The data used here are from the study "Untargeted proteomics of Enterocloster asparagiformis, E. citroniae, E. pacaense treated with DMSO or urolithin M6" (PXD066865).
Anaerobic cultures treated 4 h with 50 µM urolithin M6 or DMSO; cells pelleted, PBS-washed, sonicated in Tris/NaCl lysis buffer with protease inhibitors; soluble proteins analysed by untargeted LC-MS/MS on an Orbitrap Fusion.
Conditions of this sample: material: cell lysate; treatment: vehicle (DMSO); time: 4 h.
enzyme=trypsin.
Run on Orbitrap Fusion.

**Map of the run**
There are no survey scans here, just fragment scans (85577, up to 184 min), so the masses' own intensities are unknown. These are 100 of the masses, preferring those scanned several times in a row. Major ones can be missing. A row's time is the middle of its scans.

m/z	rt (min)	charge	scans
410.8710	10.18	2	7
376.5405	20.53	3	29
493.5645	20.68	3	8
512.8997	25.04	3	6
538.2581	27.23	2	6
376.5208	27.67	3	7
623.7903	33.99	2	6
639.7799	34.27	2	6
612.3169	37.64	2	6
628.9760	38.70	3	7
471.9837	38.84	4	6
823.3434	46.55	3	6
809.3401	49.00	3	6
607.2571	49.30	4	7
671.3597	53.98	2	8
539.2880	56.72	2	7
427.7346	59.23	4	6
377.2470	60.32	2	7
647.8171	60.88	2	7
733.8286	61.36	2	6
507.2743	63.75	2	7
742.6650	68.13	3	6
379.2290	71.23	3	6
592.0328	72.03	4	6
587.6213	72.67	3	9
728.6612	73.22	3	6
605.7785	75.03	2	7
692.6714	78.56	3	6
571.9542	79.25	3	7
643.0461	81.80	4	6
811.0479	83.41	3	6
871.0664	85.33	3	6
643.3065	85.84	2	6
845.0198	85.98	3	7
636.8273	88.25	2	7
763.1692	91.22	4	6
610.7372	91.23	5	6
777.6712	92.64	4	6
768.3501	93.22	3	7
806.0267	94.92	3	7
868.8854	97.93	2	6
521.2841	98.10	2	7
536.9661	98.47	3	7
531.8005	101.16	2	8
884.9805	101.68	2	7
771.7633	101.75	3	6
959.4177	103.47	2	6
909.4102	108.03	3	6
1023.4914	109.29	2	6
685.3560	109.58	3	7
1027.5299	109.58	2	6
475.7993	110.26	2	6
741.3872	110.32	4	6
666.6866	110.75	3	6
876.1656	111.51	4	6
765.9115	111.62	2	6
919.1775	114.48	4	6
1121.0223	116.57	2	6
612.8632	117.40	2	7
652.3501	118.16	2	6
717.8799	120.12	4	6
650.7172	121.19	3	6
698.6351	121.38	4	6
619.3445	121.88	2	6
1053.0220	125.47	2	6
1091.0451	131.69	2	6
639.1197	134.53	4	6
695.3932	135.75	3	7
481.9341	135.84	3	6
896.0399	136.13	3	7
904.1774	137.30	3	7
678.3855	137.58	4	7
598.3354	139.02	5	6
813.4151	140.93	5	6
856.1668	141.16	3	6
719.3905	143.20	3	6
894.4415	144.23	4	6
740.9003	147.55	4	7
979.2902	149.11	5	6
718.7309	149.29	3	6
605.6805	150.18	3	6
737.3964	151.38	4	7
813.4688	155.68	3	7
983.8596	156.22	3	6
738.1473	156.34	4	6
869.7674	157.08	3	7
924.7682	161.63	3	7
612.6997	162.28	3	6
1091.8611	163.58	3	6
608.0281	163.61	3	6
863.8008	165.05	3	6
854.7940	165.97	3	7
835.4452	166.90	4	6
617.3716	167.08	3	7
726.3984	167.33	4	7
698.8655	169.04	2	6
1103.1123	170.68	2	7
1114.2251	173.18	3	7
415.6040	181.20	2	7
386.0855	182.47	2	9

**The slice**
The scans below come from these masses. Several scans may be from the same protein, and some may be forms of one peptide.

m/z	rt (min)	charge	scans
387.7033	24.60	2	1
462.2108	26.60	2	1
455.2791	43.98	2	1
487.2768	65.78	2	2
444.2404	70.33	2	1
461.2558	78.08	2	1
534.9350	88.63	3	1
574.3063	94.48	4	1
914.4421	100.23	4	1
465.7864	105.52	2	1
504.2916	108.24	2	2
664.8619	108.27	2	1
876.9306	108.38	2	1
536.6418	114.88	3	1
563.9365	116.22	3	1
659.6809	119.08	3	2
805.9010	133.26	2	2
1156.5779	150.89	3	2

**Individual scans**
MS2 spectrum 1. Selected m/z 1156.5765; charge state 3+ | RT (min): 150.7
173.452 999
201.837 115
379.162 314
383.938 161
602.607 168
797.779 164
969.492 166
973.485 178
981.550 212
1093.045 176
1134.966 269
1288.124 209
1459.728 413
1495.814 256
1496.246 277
Sequence: NTYVAPFVNAEEAEYLVIEDAFPNGRPALEK isolated at M+1 60%
Source protein: Mannitol dehydrogenase domain protein (CLOSTASPAR_03582, C0D2U3, [Clostridium] asparagiforme), if the peptide is right
Explained peaks:
b3: 379.162
y9: 981.550
y23(2+): 1288.124
y26(2+): 1459.728

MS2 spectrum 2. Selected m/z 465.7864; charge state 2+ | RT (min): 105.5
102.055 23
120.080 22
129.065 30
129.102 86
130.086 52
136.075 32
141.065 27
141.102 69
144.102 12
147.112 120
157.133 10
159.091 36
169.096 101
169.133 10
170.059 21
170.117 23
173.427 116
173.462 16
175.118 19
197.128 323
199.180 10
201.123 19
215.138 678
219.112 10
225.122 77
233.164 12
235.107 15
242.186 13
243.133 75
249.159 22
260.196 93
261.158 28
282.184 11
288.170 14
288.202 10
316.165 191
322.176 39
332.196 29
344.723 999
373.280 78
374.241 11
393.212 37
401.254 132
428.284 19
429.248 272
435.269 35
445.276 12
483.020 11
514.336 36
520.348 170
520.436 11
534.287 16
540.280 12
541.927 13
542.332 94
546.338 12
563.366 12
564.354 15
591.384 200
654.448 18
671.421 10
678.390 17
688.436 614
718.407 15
Sequence: ELPAFIIK 95%
Source protein: UDP-galactopyranose mutase (glf, C0CUC4, [Clostridium] asparagiforme)
Explained peaks:
a1: 102.055
Imm-F: 120.080
y1-H2O: 129.102
y1-NH3: 130.086
internal PA-CO: 141.102
y1: 147.112
internal PA: 169.096
a2: 215.138
internal AF: 219.112
b2-H2O: 225.122
internal FI-CO: 233.164
y2-H2O: 242.186
b2: 243.133
y2: 260.196
internal FI: 261.158
internal PAF: 316.165
b3-H2O: 322.176
internal AFI: 332.196
y6(2+): 344.723
y3: 373.280
internal FII: 374.241
b4-H2O: 393.212
internal LPAF: 429.248
internal AFII: 445.276
y4: 520.348
b5-H2O: 540.280
internal PAFII: 542.332
y5: 591.384
y6: 688.436

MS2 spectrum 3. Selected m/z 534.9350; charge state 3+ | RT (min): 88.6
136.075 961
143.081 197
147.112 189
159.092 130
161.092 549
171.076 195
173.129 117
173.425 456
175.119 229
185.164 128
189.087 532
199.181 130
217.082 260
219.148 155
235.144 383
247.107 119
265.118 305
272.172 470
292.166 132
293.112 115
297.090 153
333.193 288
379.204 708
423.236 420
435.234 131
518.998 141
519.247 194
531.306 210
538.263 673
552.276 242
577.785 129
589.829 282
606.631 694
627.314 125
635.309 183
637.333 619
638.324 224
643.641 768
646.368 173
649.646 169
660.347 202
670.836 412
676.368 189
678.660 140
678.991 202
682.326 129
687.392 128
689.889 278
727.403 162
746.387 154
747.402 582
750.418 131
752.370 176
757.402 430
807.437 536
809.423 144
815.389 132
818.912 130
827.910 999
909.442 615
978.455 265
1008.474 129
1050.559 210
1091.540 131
Sequence: VYSVDVGHGQLDWK 90%
Source protein: Ribosomal RNA large subunit methyltransferase J (rrmJ, C0CY46, [Clostridium] asparagiforme)
Explained peaks:
Imm-Y: 136.075
y1: 147.112
Imm-W: 159.092
a2: 235.144
y2: 333.193
y10(2+): 577.785
y11(2+): 627.314
y12(2+): 670.836
y6: 746.387
y13(2+): 752.370

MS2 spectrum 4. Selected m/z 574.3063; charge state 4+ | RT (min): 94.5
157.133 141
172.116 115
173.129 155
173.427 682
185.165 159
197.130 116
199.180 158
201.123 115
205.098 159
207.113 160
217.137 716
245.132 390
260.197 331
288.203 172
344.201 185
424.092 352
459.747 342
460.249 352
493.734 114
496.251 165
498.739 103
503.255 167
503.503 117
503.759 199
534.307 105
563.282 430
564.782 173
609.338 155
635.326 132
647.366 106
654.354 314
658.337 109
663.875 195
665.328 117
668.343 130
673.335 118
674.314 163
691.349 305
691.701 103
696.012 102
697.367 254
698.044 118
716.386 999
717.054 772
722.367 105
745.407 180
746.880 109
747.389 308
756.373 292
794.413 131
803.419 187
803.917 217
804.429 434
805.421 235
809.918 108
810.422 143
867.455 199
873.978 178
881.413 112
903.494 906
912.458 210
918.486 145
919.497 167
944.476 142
Sequence: FGETIKEYAARPELQVSDLK 98%
Source protein: Mannitol dehydrogenase domain protein (CLOSTASPAR_03582, C0D2U3, [Clostridium] asparagiforme)
Explained peaks:
b2: 205.098
y2: 260.197
y17(3+): 654.354
y12(2+): 663.875
y18(3+): 697.367
y19(3+): 716.386
y13(2+): 745.407
b13(2+): 746.880
b14-H2O(2+): 794.413
b14(2+): 803.419
b14(2+) M+1: 803.917
b7: 805.421
y14(2+): 809.918
y14(2+) M+1: 810.422
b15(2+): 867.455
y15(2+): 873.978

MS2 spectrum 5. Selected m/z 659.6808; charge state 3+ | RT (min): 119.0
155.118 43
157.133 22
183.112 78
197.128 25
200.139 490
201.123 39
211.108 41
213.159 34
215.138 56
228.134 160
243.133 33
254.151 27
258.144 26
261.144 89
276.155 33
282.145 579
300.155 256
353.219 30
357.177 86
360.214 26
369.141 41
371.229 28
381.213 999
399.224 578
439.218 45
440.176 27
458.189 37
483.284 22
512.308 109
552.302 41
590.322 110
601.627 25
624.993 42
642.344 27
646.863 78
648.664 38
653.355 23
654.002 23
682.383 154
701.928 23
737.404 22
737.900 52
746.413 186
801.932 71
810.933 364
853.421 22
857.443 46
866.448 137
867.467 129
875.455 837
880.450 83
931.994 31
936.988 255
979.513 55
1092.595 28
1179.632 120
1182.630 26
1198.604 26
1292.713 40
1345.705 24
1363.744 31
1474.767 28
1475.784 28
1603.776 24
Sequence: NLEEQAISLVGRDIYEK 99%
Source protein: UDP-galactopyranose mutase (glf, C0CUC4, [Clostridium] asparagiforme)
Explained peaks:
internal IS-H2O: 183.112
a2: 200.139
internal IS: 201.123
b2-NH3: 211.108
internal LV: 213.159
internal LE-CO: 215.138
b2: 228.134
internal LE: 243.133
y2-H2O: 258.144
y2: 276.155
b3: 357.177
y3: 439.218
internal EEQA: 458.189
y4: 552.302
y10(2+): 590.322
y11(2+): 646.863
parent-NH3(3+): 654.002
y12(2+): 682.383
y13-H2O(2+): 737.404
y13-NH3(2+): 737.900
y13(2+): 746.413
y14-H2O(2+): 801.932
y14(2+): 810.933
y15-H2O(2+): 866.448
y15(2+): 875.455
y7: 880.450
y16(2+): 931.994
y8: 979.513
y9: 1092.595
y10: 1179.632
y11: 1292.713
y12: 1363.744
y13-NH3: 1474.767

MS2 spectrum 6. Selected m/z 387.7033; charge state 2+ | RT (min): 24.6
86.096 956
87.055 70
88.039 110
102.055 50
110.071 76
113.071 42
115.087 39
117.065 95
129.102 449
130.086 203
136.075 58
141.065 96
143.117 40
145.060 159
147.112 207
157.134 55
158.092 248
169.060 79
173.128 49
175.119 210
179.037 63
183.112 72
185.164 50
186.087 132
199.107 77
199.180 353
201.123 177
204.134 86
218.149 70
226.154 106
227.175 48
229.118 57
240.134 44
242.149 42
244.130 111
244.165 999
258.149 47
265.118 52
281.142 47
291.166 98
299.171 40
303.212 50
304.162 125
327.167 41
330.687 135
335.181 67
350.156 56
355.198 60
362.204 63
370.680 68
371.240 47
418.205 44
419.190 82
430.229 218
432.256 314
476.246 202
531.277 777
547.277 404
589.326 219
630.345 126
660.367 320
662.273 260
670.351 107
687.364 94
Sequence: SGVTGEPK 99%
Source protein: UDP-galactopyranose mutase (glf, C0CUC4, [Clostridium] asparagiforme)
Explained peaks:
Imm-E: 102.055
a2: 117.065
y1-H2O: 129.102
y1-NH3: 130.086
b2: 145.060
y1: 147.112
y2-H2O: 226.154
b3: 244.130
y2: 244.165
b4-H2O: 327.167
y7-H2O(2+): 335.181
y3-H2O: 355.198
y4: 430.229
y5: 531.277
y6: 630.345
y7: 687.364

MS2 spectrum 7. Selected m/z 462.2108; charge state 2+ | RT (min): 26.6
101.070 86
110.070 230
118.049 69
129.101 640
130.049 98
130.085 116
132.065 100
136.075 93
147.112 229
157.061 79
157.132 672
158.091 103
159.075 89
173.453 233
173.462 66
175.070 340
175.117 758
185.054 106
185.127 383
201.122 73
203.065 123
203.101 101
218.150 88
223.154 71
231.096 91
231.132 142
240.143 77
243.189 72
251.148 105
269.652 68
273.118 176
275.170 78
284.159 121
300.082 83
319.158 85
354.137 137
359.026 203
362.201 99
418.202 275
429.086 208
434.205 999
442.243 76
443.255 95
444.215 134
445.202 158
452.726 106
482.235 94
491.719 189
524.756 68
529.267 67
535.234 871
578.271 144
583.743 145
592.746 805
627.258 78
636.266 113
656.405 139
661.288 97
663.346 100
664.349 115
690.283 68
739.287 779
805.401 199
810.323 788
Sequence: IAC[+58.0055]DTSQK 90%
Source protein: Mannitol dehydrogenase domain protein (CLOSTASPAR_03582, C0D2U3, [Clostridium] asparagiforme)
Explained peaks:
Imm-Q: 101.070
y1-H2O: 129.101
y1-NH3: 130.085
y1: 147.112
a2: 157.132
b2: 185.127
y2: 275.170
y3: 362.201
y5: 578.271
y6: 739.287
y7: 810.323

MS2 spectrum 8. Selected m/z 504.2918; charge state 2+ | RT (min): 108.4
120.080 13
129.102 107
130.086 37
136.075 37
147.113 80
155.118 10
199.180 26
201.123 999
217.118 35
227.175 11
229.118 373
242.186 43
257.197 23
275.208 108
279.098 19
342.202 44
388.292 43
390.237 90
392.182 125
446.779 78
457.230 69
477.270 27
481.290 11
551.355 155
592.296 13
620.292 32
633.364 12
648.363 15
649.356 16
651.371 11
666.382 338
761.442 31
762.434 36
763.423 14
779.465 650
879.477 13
Sequence: DIYEKLVK 60%
Source protein: UDP-galactopyranose mutase (glf, C0CUC4, [Clostridium] asparagiforme), if the peptide is right
Explained peaks:
y1-H2O: 129.102
y1-NH3: 130.086
Imm-Y: 136.075
y1: 147.113
a2: 201.123
b2: 229.118
internal KL: 242.186
y6(2+): 390.237
b3: 392.182
y7(2+): 446.779
y6-NH3: 762.434
y6: 779.465

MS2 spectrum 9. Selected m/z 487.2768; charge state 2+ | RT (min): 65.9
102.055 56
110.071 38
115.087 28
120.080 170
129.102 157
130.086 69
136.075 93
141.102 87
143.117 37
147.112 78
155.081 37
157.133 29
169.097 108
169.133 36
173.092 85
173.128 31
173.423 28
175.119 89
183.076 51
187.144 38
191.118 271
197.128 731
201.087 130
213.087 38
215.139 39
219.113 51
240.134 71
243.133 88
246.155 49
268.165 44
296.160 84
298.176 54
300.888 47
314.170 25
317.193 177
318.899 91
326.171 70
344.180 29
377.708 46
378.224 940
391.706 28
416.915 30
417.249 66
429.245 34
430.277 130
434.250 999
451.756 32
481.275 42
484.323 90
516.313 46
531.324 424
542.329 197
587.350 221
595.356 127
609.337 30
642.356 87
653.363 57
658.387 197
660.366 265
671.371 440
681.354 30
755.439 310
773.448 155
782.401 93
Sequence: AFPAALQQK 99%
Source protein: Mannitol dehydrogenase domain protein (CLOSTASPAR_03582, C0D2U3, [Clostridium] asparagiforme)
Explained peaks:
Imm-F: 120.080
y1-H2O: 129.102
y1-NH3: 130.086
y1: 147.112
a2: 191.118
b2: 219.113
internal PAA: 240.134
y7(2+): 378.224
y8(2+): 451.756
internal PAALQ: 481.275
y4: 516.313
y5: 587.350
internal PAALQQ: 609.337
y6: 658.387
y7: 755.439
Apparently also in the isolation window: EALETLAAR [z=2] - y1 175.119, b2 201.087, y2 246.155, b3 314.170, y3 317.193, y4 430.277, y5 531.324, y6 660.366, y7 773.448

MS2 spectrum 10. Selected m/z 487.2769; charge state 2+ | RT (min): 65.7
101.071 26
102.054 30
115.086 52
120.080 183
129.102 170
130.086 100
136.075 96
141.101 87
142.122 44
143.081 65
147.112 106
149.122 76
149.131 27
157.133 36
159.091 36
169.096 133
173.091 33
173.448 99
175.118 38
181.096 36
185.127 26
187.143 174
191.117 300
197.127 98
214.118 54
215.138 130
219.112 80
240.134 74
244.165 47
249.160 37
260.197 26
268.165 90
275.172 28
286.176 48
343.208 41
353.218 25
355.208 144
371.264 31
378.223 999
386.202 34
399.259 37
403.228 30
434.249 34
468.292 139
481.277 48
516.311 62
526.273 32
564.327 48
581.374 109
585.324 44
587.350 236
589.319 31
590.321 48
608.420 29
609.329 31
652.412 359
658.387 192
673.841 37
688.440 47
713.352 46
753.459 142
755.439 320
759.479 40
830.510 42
Same precursor as scan 9 and at about the same time. Shared peaks include that scan's b2, y1, y4, y5, y6, y7 and y7(2+).
Sequence: AFPAALQQK 99%
Source protein: Mannitol dehydrogenase domain protein (CLOSTASPAR_03582, C0D2U3, [Clostridium] asparagiforme)
Explained peaks:
Imm-Q: 101.071
internal AA-CO: 115.086
Imm-F: 120.080
y1-H2O: 129.102
y1-NH3: 130.086
internal PA-CO: 141.101
internal AA: 143.081
y1: 147.112
internal AL-CO: 157.133
internal PA: 169.096
internal AL: 185.127
a2: 191.117
b2: 219.112
internal PAA: 240.134
y2: 275.172
internal PAAL: 353.218
y7(2+): 378.223
y3-NH3: 386.202
y3: 403.228
internal PAALQ: 481.277
y4: 516.311
y5: 587.350
internal PAALQQ: 609.329
y6: 658.387
y7: 755.439

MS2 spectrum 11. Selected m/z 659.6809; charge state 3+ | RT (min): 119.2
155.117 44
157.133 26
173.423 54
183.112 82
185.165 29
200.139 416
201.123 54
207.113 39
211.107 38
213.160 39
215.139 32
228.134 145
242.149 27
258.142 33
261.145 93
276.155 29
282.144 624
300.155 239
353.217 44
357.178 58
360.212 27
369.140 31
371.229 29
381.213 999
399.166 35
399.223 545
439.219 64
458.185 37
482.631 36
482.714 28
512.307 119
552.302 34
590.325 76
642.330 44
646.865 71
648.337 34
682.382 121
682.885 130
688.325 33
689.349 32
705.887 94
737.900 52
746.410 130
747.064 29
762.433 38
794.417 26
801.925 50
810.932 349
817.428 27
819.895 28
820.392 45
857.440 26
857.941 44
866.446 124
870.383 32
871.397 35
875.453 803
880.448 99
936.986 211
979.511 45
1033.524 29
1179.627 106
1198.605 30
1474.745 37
The same precursor as scan 5 and at about the same time. The peaks in common include that scan's y8, y10, y10(2+), y11(2+), y12(2+), y13(2+), y14(2+) and y15(2+).
Sequence: NLEEQAISLVGRDIYEK 99%
Source protein: UDP-galactopyranose mutase (glf, C0CUC4, [Clostridium] asparagiforme)
Explained peaks:
a2: 200.139
b2-NH3: 211.107
b2: 228.134
y2-H2O: 258.142
y2: 276.155
b3: 357.178
y3: 439.219
internal EEQA: 458.185
y4: 552.302
y10(2+): 590.325
y11(2+): 646.865
y12(2+): 682.382
y12(2+) M+1: 682.885
y13-NH3(2+): 737.900
y13(2+): 746.410
y14-H2O(2+): 801.925
y14(2+): 810.932
y15-H2O(2+): 866.446
y15(2+): 875.453
y7: 880.448
y8: 979.511
y10: 1179.627

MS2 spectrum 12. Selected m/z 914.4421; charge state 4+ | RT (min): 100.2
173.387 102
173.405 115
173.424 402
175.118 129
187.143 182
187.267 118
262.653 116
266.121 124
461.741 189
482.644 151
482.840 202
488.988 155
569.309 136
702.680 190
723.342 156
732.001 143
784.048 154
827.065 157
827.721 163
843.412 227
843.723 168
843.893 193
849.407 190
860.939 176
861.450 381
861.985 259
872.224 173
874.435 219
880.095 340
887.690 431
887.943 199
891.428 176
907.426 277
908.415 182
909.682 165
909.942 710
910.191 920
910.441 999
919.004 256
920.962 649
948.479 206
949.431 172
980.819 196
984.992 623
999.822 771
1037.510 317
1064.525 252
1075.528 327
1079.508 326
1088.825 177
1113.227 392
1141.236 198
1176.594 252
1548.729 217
Sequence: SLRFESEVLDEENHQGVAVVNYTDRETPYTR isolated at M+1 90%
Source protein: UDP-galactopyranose mutase (glf, C0CUC4, [Clostridium] asparagiforme)
Explained peaks:
y1: 175.118
y7(2+): 461.741
y18(3+): 702.680
b7: 849.407
b15(2+): 907.426
parent-H2O(4+): 909.682
parent-NH3(4+): 909.942
parent-NH3(4+) M+1: 910.191
parent-NH3(4+) M+2: 910.441
y16(2+): 920.962
b8: 948.479
y17(2+): 984.992
y8: 1037.510
b10: 1176.594
b13: 1548.729

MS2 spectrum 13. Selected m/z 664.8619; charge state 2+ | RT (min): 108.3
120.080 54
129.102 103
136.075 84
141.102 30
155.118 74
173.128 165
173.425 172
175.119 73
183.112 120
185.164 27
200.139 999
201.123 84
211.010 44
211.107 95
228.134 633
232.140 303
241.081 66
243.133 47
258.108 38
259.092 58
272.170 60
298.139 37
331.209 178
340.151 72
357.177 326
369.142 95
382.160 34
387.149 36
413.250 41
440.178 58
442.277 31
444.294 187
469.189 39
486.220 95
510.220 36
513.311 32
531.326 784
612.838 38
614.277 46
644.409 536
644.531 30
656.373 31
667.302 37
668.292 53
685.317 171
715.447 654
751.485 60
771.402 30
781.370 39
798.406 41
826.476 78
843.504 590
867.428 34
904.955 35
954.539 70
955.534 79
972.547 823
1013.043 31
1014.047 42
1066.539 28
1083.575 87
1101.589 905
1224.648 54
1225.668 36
Compared with scan 5, this peptide measures about 648.31 Da lighter. The peaks in common include that scan's b2 and b3. Moved by the same mass: scan 5's y7 to 232.140 (y2 here), y8 to 331.209 (y3 here), y9 to 444.294 (y4 here), y10 to 531.326 (y5 here), y11 to 644.409 (y6 here).
Sequence: NLEEQAISLVGR 99%
Source protein: UDP-galactopyranose mutase (glf, C0CUC4, [Clostridium] asparagiforme)
Explained peaks:
internal IS-CO: 173.128
y1: 175.119
internal IS-H2O: 183.112
a2: 200.139
internal IS: 201.123
b2-NH3: 211.107
b2: 228.134
y2: 232.140
internal EE-H2O: 241.081
internal LE: 243.133
internal EQ: 258.108
internal EE: 259.092
y3: 331.209
b3-NH3: 340.151
b3: 357.177
internal EEQ-H2O: 369.142
internal EEQ: 387.149
y8-H2O(2+): 413.250
y4: 444.294
b4-NH3: 469.189
b4: 486.220
y5-H2O: 513.311
y5: 531.326
b5: 614.277
y6: 644.409
b6-H2O: 667.302
b6-NH3: 668.292
b6: 685.317
y7: 715.447
b7-NH3: 781.370
b7: 798.406
y8-NH3: 826.476
y8: 843.504
b8-H2O: 867.428
y9-H2O: 954.539
y9-H2O M+1: 955.534
y9: 972.547
y10-H2O: 1083.575
y10: 1101.589

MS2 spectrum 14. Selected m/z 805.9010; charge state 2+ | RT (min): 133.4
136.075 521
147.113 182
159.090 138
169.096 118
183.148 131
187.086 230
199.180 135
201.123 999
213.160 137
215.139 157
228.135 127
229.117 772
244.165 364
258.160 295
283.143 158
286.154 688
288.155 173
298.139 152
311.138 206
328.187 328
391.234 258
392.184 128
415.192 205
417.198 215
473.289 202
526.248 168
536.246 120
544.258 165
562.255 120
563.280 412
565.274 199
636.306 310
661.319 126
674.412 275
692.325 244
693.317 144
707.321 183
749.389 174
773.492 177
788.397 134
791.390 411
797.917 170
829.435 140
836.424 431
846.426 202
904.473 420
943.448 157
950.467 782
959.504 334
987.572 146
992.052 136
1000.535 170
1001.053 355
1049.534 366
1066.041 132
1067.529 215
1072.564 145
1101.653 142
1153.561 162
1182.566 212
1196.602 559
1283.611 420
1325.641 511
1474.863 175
Sequence: VWEFVNSLAEFNR 99%
Source protein: UDP-galactopyranose mutase (glf, C0CUC4, [Clostridium] asparagiforme)
Explained peaks:
Imm-W: 159.090
a2: 258.160
b2: 286.154
b3: 415.192
b4-H2O: 544.258
y4: 565.274
y5: 636.306
y6: 749.389
y7: 836.424
y8: 950.467
y9: 1049.534
y10: 1196.602
y11: 1325.641

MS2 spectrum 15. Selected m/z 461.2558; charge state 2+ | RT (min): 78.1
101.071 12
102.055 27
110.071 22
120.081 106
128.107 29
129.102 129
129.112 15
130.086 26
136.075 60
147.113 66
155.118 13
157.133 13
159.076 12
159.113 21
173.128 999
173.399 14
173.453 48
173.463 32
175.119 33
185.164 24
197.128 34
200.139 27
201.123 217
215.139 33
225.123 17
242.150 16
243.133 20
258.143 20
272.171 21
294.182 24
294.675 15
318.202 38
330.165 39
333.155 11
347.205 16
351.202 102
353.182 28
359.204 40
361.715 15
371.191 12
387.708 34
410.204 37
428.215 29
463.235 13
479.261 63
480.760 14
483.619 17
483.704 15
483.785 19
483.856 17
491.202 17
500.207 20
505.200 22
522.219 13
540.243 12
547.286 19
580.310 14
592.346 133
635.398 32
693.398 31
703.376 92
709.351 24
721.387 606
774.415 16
Sequence: SIEIQGFK 99%
Source protein: Chromosome partition protein Smc (smc, C0DA13, [Clostridium] asparagiforme)
Explained peaks:
Imm-Q: 101.071
Imm-E: 102.055
Imm-F: 120.081
y1-H2O: 129.102
y1-NH3: 130.086
y1: 147.113
a2: 173.128
b2: 201.123
internal IE-CO: 215.139
internal IE-H2O: 225.123
internal IQ: 242.150
internal IE: 243.133
y2: 294.182
b3: 330.165
internal QGF: 333.155
y3: 351.202
internal EIQ-H2O: 353.182
internal EIQ: 371.191
internal EIQG: 428.215
y4: 479.261
y5: 592.346
y6-H2O: 703.376
y6: 721.387

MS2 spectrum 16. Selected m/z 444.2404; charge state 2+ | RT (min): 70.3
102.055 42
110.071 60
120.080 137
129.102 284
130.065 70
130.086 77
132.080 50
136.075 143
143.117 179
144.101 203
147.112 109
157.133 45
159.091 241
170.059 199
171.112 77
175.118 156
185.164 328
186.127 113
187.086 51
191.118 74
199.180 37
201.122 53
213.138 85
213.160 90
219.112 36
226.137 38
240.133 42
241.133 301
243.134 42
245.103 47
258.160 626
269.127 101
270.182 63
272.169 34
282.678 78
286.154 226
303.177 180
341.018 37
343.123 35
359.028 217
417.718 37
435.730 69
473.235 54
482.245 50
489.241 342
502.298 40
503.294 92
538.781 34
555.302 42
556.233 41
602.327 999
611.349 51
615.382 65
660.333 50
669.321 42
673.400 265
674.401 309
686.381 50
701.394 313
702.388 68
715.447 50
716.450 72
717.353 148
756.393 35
Sequence: WVLGEQR 99%
Source protein: Chromosome partition protein Smc (smc, C0DA13, [Clostridium] asparagiforme)
Explained peaks:
Imm-E: 102.055
Imm-W: 159.091
y1: 175.118
a2: 258.160
internal VLG: 270.182
b2: 286.154
y2: 303.177
parent-NH3(2+): 435.730
y4: 489.241
y5: 602.327
y6: 701.394

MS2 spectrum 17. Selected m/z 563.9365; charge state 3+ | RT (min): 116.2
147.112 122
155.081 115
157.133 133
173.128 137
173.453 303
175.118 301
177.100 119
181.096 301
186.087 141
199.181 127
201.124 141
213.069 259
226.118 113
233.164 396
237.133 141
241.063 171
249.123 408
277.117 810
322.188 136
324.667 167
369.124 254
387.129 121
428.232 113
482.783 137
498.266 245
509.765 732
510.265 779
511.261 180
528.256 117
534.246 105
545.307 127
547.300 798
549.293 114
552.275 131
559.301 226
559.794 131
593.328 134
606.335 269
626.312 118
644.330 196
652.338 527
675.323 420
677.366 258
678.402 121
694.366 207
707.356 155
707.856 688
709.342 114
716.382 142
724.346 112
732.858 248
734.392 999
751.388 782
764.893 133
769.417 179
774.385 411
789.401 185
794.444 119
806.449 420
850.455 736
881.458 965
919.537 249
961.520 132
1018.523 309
Sequence: C[+58.0055]PQWVHFGAGNIFR 90%
Source protein: Mannitol dehydrogenase domain protein (CLOSTASPAR_03582, C0D2U3, [Clostridium] asparagiforme)
Explained peaks:
y1: 175.118
internal GAG: 186.087
b2-H2O: 241.063
y2: 322.188
b3-H2O: 369.124
b3: 387.129
y9(2+): 509.765
y13(3+): 510.265
y10(2+): 559.301
y5: 606.335
y11(2+): 652.338
y6: 677.366
y12-NH3(2+): 707.856
y7: 734.392
y13(2+): 764.893
y8: 881.458
y9: 1018.523

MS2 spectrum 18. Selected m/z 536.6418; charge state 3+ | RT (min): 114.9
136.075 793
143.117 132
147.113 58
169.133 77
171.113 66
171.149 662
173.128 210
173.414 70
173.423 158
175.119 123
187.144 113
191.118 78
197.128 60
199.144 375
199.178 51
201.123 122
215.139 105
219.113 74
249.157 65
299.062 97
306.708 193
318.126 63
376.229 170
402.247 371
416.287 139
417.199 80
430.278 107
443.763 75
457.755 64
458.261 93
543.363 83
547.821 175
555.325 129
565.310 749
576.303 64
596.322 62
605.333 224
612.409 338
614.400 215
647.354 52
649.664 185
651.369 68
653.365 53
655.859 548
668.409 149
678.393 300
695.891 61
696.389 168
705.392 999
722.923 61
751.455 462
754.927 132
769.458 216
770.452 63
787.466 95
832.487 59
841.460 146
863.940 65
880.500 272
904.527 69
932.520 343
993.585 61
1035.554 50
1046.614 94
Sequence: VVVTDTIEHAIALAR 99%
Source protein: Chromosome partition protein Smc (smc, C0DA13, [Clostridium] asparagiforme)
Explained peaks:
a2: 171.149
internal VT-CO: 173.128
y1: 175.119
internal TI-CO: 187.144
internal TI-H2O: 197.128
b2: 199.144
internal VT: 201.123
internal TI: 215.139
y7(2+): 376.229
internal VTDT: 417.199
y4: 430.278
y5: 543.363
y10(2+): 547.821
y11-H2O(2+): 596.322
y11(2+): 605.333
y6: 614.400
y12(2+): 655.859
y13-H2O(2+): 696.389
y13(2+): 705.392
y7: 751.455
y14(2+): 754.927
y8: 880.500
y9: 993.585

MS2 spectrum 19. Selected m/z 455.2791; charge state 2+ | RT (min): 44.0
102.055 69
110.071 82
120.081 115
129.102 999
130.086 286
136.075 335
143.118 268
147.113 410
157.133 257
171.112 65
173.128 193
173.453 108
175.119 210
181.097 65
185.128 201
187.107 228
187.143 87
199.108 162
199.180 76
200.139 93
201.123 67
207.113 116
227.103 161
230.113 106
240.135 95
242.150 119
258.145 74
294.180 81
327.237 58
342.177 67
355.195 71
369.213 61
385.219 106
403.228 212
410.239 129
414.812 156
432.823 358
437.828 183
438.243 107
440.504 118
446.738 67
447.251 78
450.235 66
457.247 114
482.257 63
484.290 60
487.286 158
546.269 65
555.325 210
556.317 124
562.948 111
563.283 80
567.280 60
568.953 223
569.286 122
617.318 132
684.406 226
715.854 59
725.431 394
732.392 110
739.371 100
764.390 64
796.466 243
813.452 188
Sequence: IAGIAVHTK 98%
Source protein: Chromosome partition protein Smc (smc, C0DA13, [Clostridium] asparagiforme)
Explained peaks:
Imm-H: 110.071
y1-H2O: 129.102
y1-NH3: 130.086
y1: 147.113
a2: 157.133
b2: 185.128
b3: 242.150
y3: 385.219
y4: 484.290
y5: 555.325
y7: 725.431
y8: 796.466

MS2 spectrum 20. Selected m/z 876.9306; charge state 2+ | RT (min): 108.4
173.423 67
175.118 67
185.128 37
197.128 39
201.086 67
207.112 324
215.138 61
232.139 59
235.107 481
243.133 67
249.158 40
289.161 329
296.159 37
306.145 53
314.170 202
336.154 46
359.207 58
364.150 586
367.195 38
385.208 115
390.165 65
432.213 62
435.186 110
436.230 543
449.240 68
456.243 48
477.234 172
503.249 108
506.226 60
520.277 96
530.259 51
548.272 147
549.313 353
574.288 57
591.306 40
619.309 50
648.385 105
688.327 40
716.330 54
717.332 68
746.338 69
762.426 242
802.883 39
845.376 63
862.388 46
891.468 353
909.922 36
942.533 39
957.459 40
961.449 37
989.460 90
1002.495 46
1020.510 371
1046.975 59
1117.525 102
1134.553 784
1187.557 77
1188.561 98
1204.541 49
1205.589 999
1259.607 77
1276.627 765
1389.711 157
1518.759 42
Sequence: YAELAANEENVIFGGR 99%
Source protein: UDP-galactopyranose mutase (glf, C0CUC4, [Clostridium] asparagiforme)
Explained peaks:
y1: 175.118
internal LA: 185.128
internal AE: 201.086
a2: 207.112
internal EL-CO: 215.138
y2: 232.139
b2: 235.107
internal EL: 243.133
y3: 289.161
internal AEL-H2O: 296.159
internal AEL: 314.170
a3: 336.154
b3: 364.150
internal AELA: 385.208
y4: 436.230
a4: 449.240
internal ENVI: 456.243
b4: 477.234
a5: 520.277
b5-H2O: 530.259
b5: 548.272
y5: 549.313
b6: 619.309
y6: 648.385
b7-NH3: 716.330
y7: 762.426
b8: 862.388
y8: 891.468
y9-H2O: 1002.495
y9: 1020.510
y10-NH3: 1117.525
y10: 1134.553
y11-NH3: 1188.561
b11: 1204.541
y11: 1205.589
y12-NH3: 1259.607
y12: 1276.627
y13: 1389.711
y14: 1518.759

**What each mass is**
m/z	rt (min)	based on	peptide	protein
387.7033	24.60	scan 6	SGVTGEPK	glf
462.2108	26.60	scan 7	IAC[+58.0055]DTSQK	Mannitol dehydrogenase domain protein (C0D2U3)
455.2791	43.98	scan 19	IAGIAVHTK	smc
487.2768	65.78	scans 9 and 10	AFPAALQQK	Mannitol dehydrogenase domain protein (C0D2U3)
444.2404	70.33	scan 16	WVLGEQR	smc
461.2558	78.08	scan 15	SIEIQGFK	smc
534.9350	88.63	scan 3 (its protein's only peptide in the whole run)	VYSVDVGHGQLDWK	rrmJ (rests on one peptide)
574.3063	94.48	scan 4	FGETIKEYAARPELQVSDLK	Mannitol dehydrogenase domain protein (C0D2U3)
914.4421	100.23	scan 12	SLRFESEVLDEENHQGVAVVNYTDRETPYTR isolated at M+1	glf
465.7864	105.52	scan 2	ELPAFIIK	glf
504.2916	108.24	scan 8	DIYEKLVK (uncertain)	glf, if the peptide is right
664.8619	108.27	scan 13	NLEEQAISLVGR	glf
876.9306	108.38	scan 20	YAELAANEENVIFGGR	glf
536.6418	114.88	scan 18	VVVTDTIEHAIALAR	smc
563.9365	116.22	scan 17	C[+58.0055]PQWVHFGAGNIFR	Mannitol dehydrogenase domain protein (C0D2U3)
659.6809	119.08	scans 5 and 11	NLEEQAISLVGRDIYEK	glf
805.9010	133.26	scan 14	VWEFVNSLAEFNR	glf
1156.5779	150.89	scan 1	NTYVAPFVNAEEAEYLVIEDAFPNGRPALEK isolated at M+1 (uncertain)	Mannitol dehydrogenase domain protein (C0D2U3), if the peptide is right

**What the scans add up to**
- Scans 2, 5, 6, 11, 12, 13, 14 and 20: 7 peptides of UDP-galactopyranose mutase (glf, C0CUC4, [Clostridium] asparagiforme). These scans cover residues 67-79, 123-147, 163-170, 249-279 and 326-341 of its 366 residues. Scan 8 may belong here too.
- Scans 4, 7, 9, 10 and 17: 4 peptides of Mannitol dehydrogenase domain protein (CLOSTASPAR_03582, C0D2U3, [Clostridium] asparagiforme). These scans cover residues 110-132, 481-488 and 493-512 of its 613 residues. Scan 1 may belong here too.
- Scans 15, 16, 18 and 19: 4 peptides of Chromosome partition protein Smc (smc, C0DA13, [Clostridium] asparagiforme). These scans cover residues 5-12, 46-52, 625-639 and 875-883 of its 1186 residues.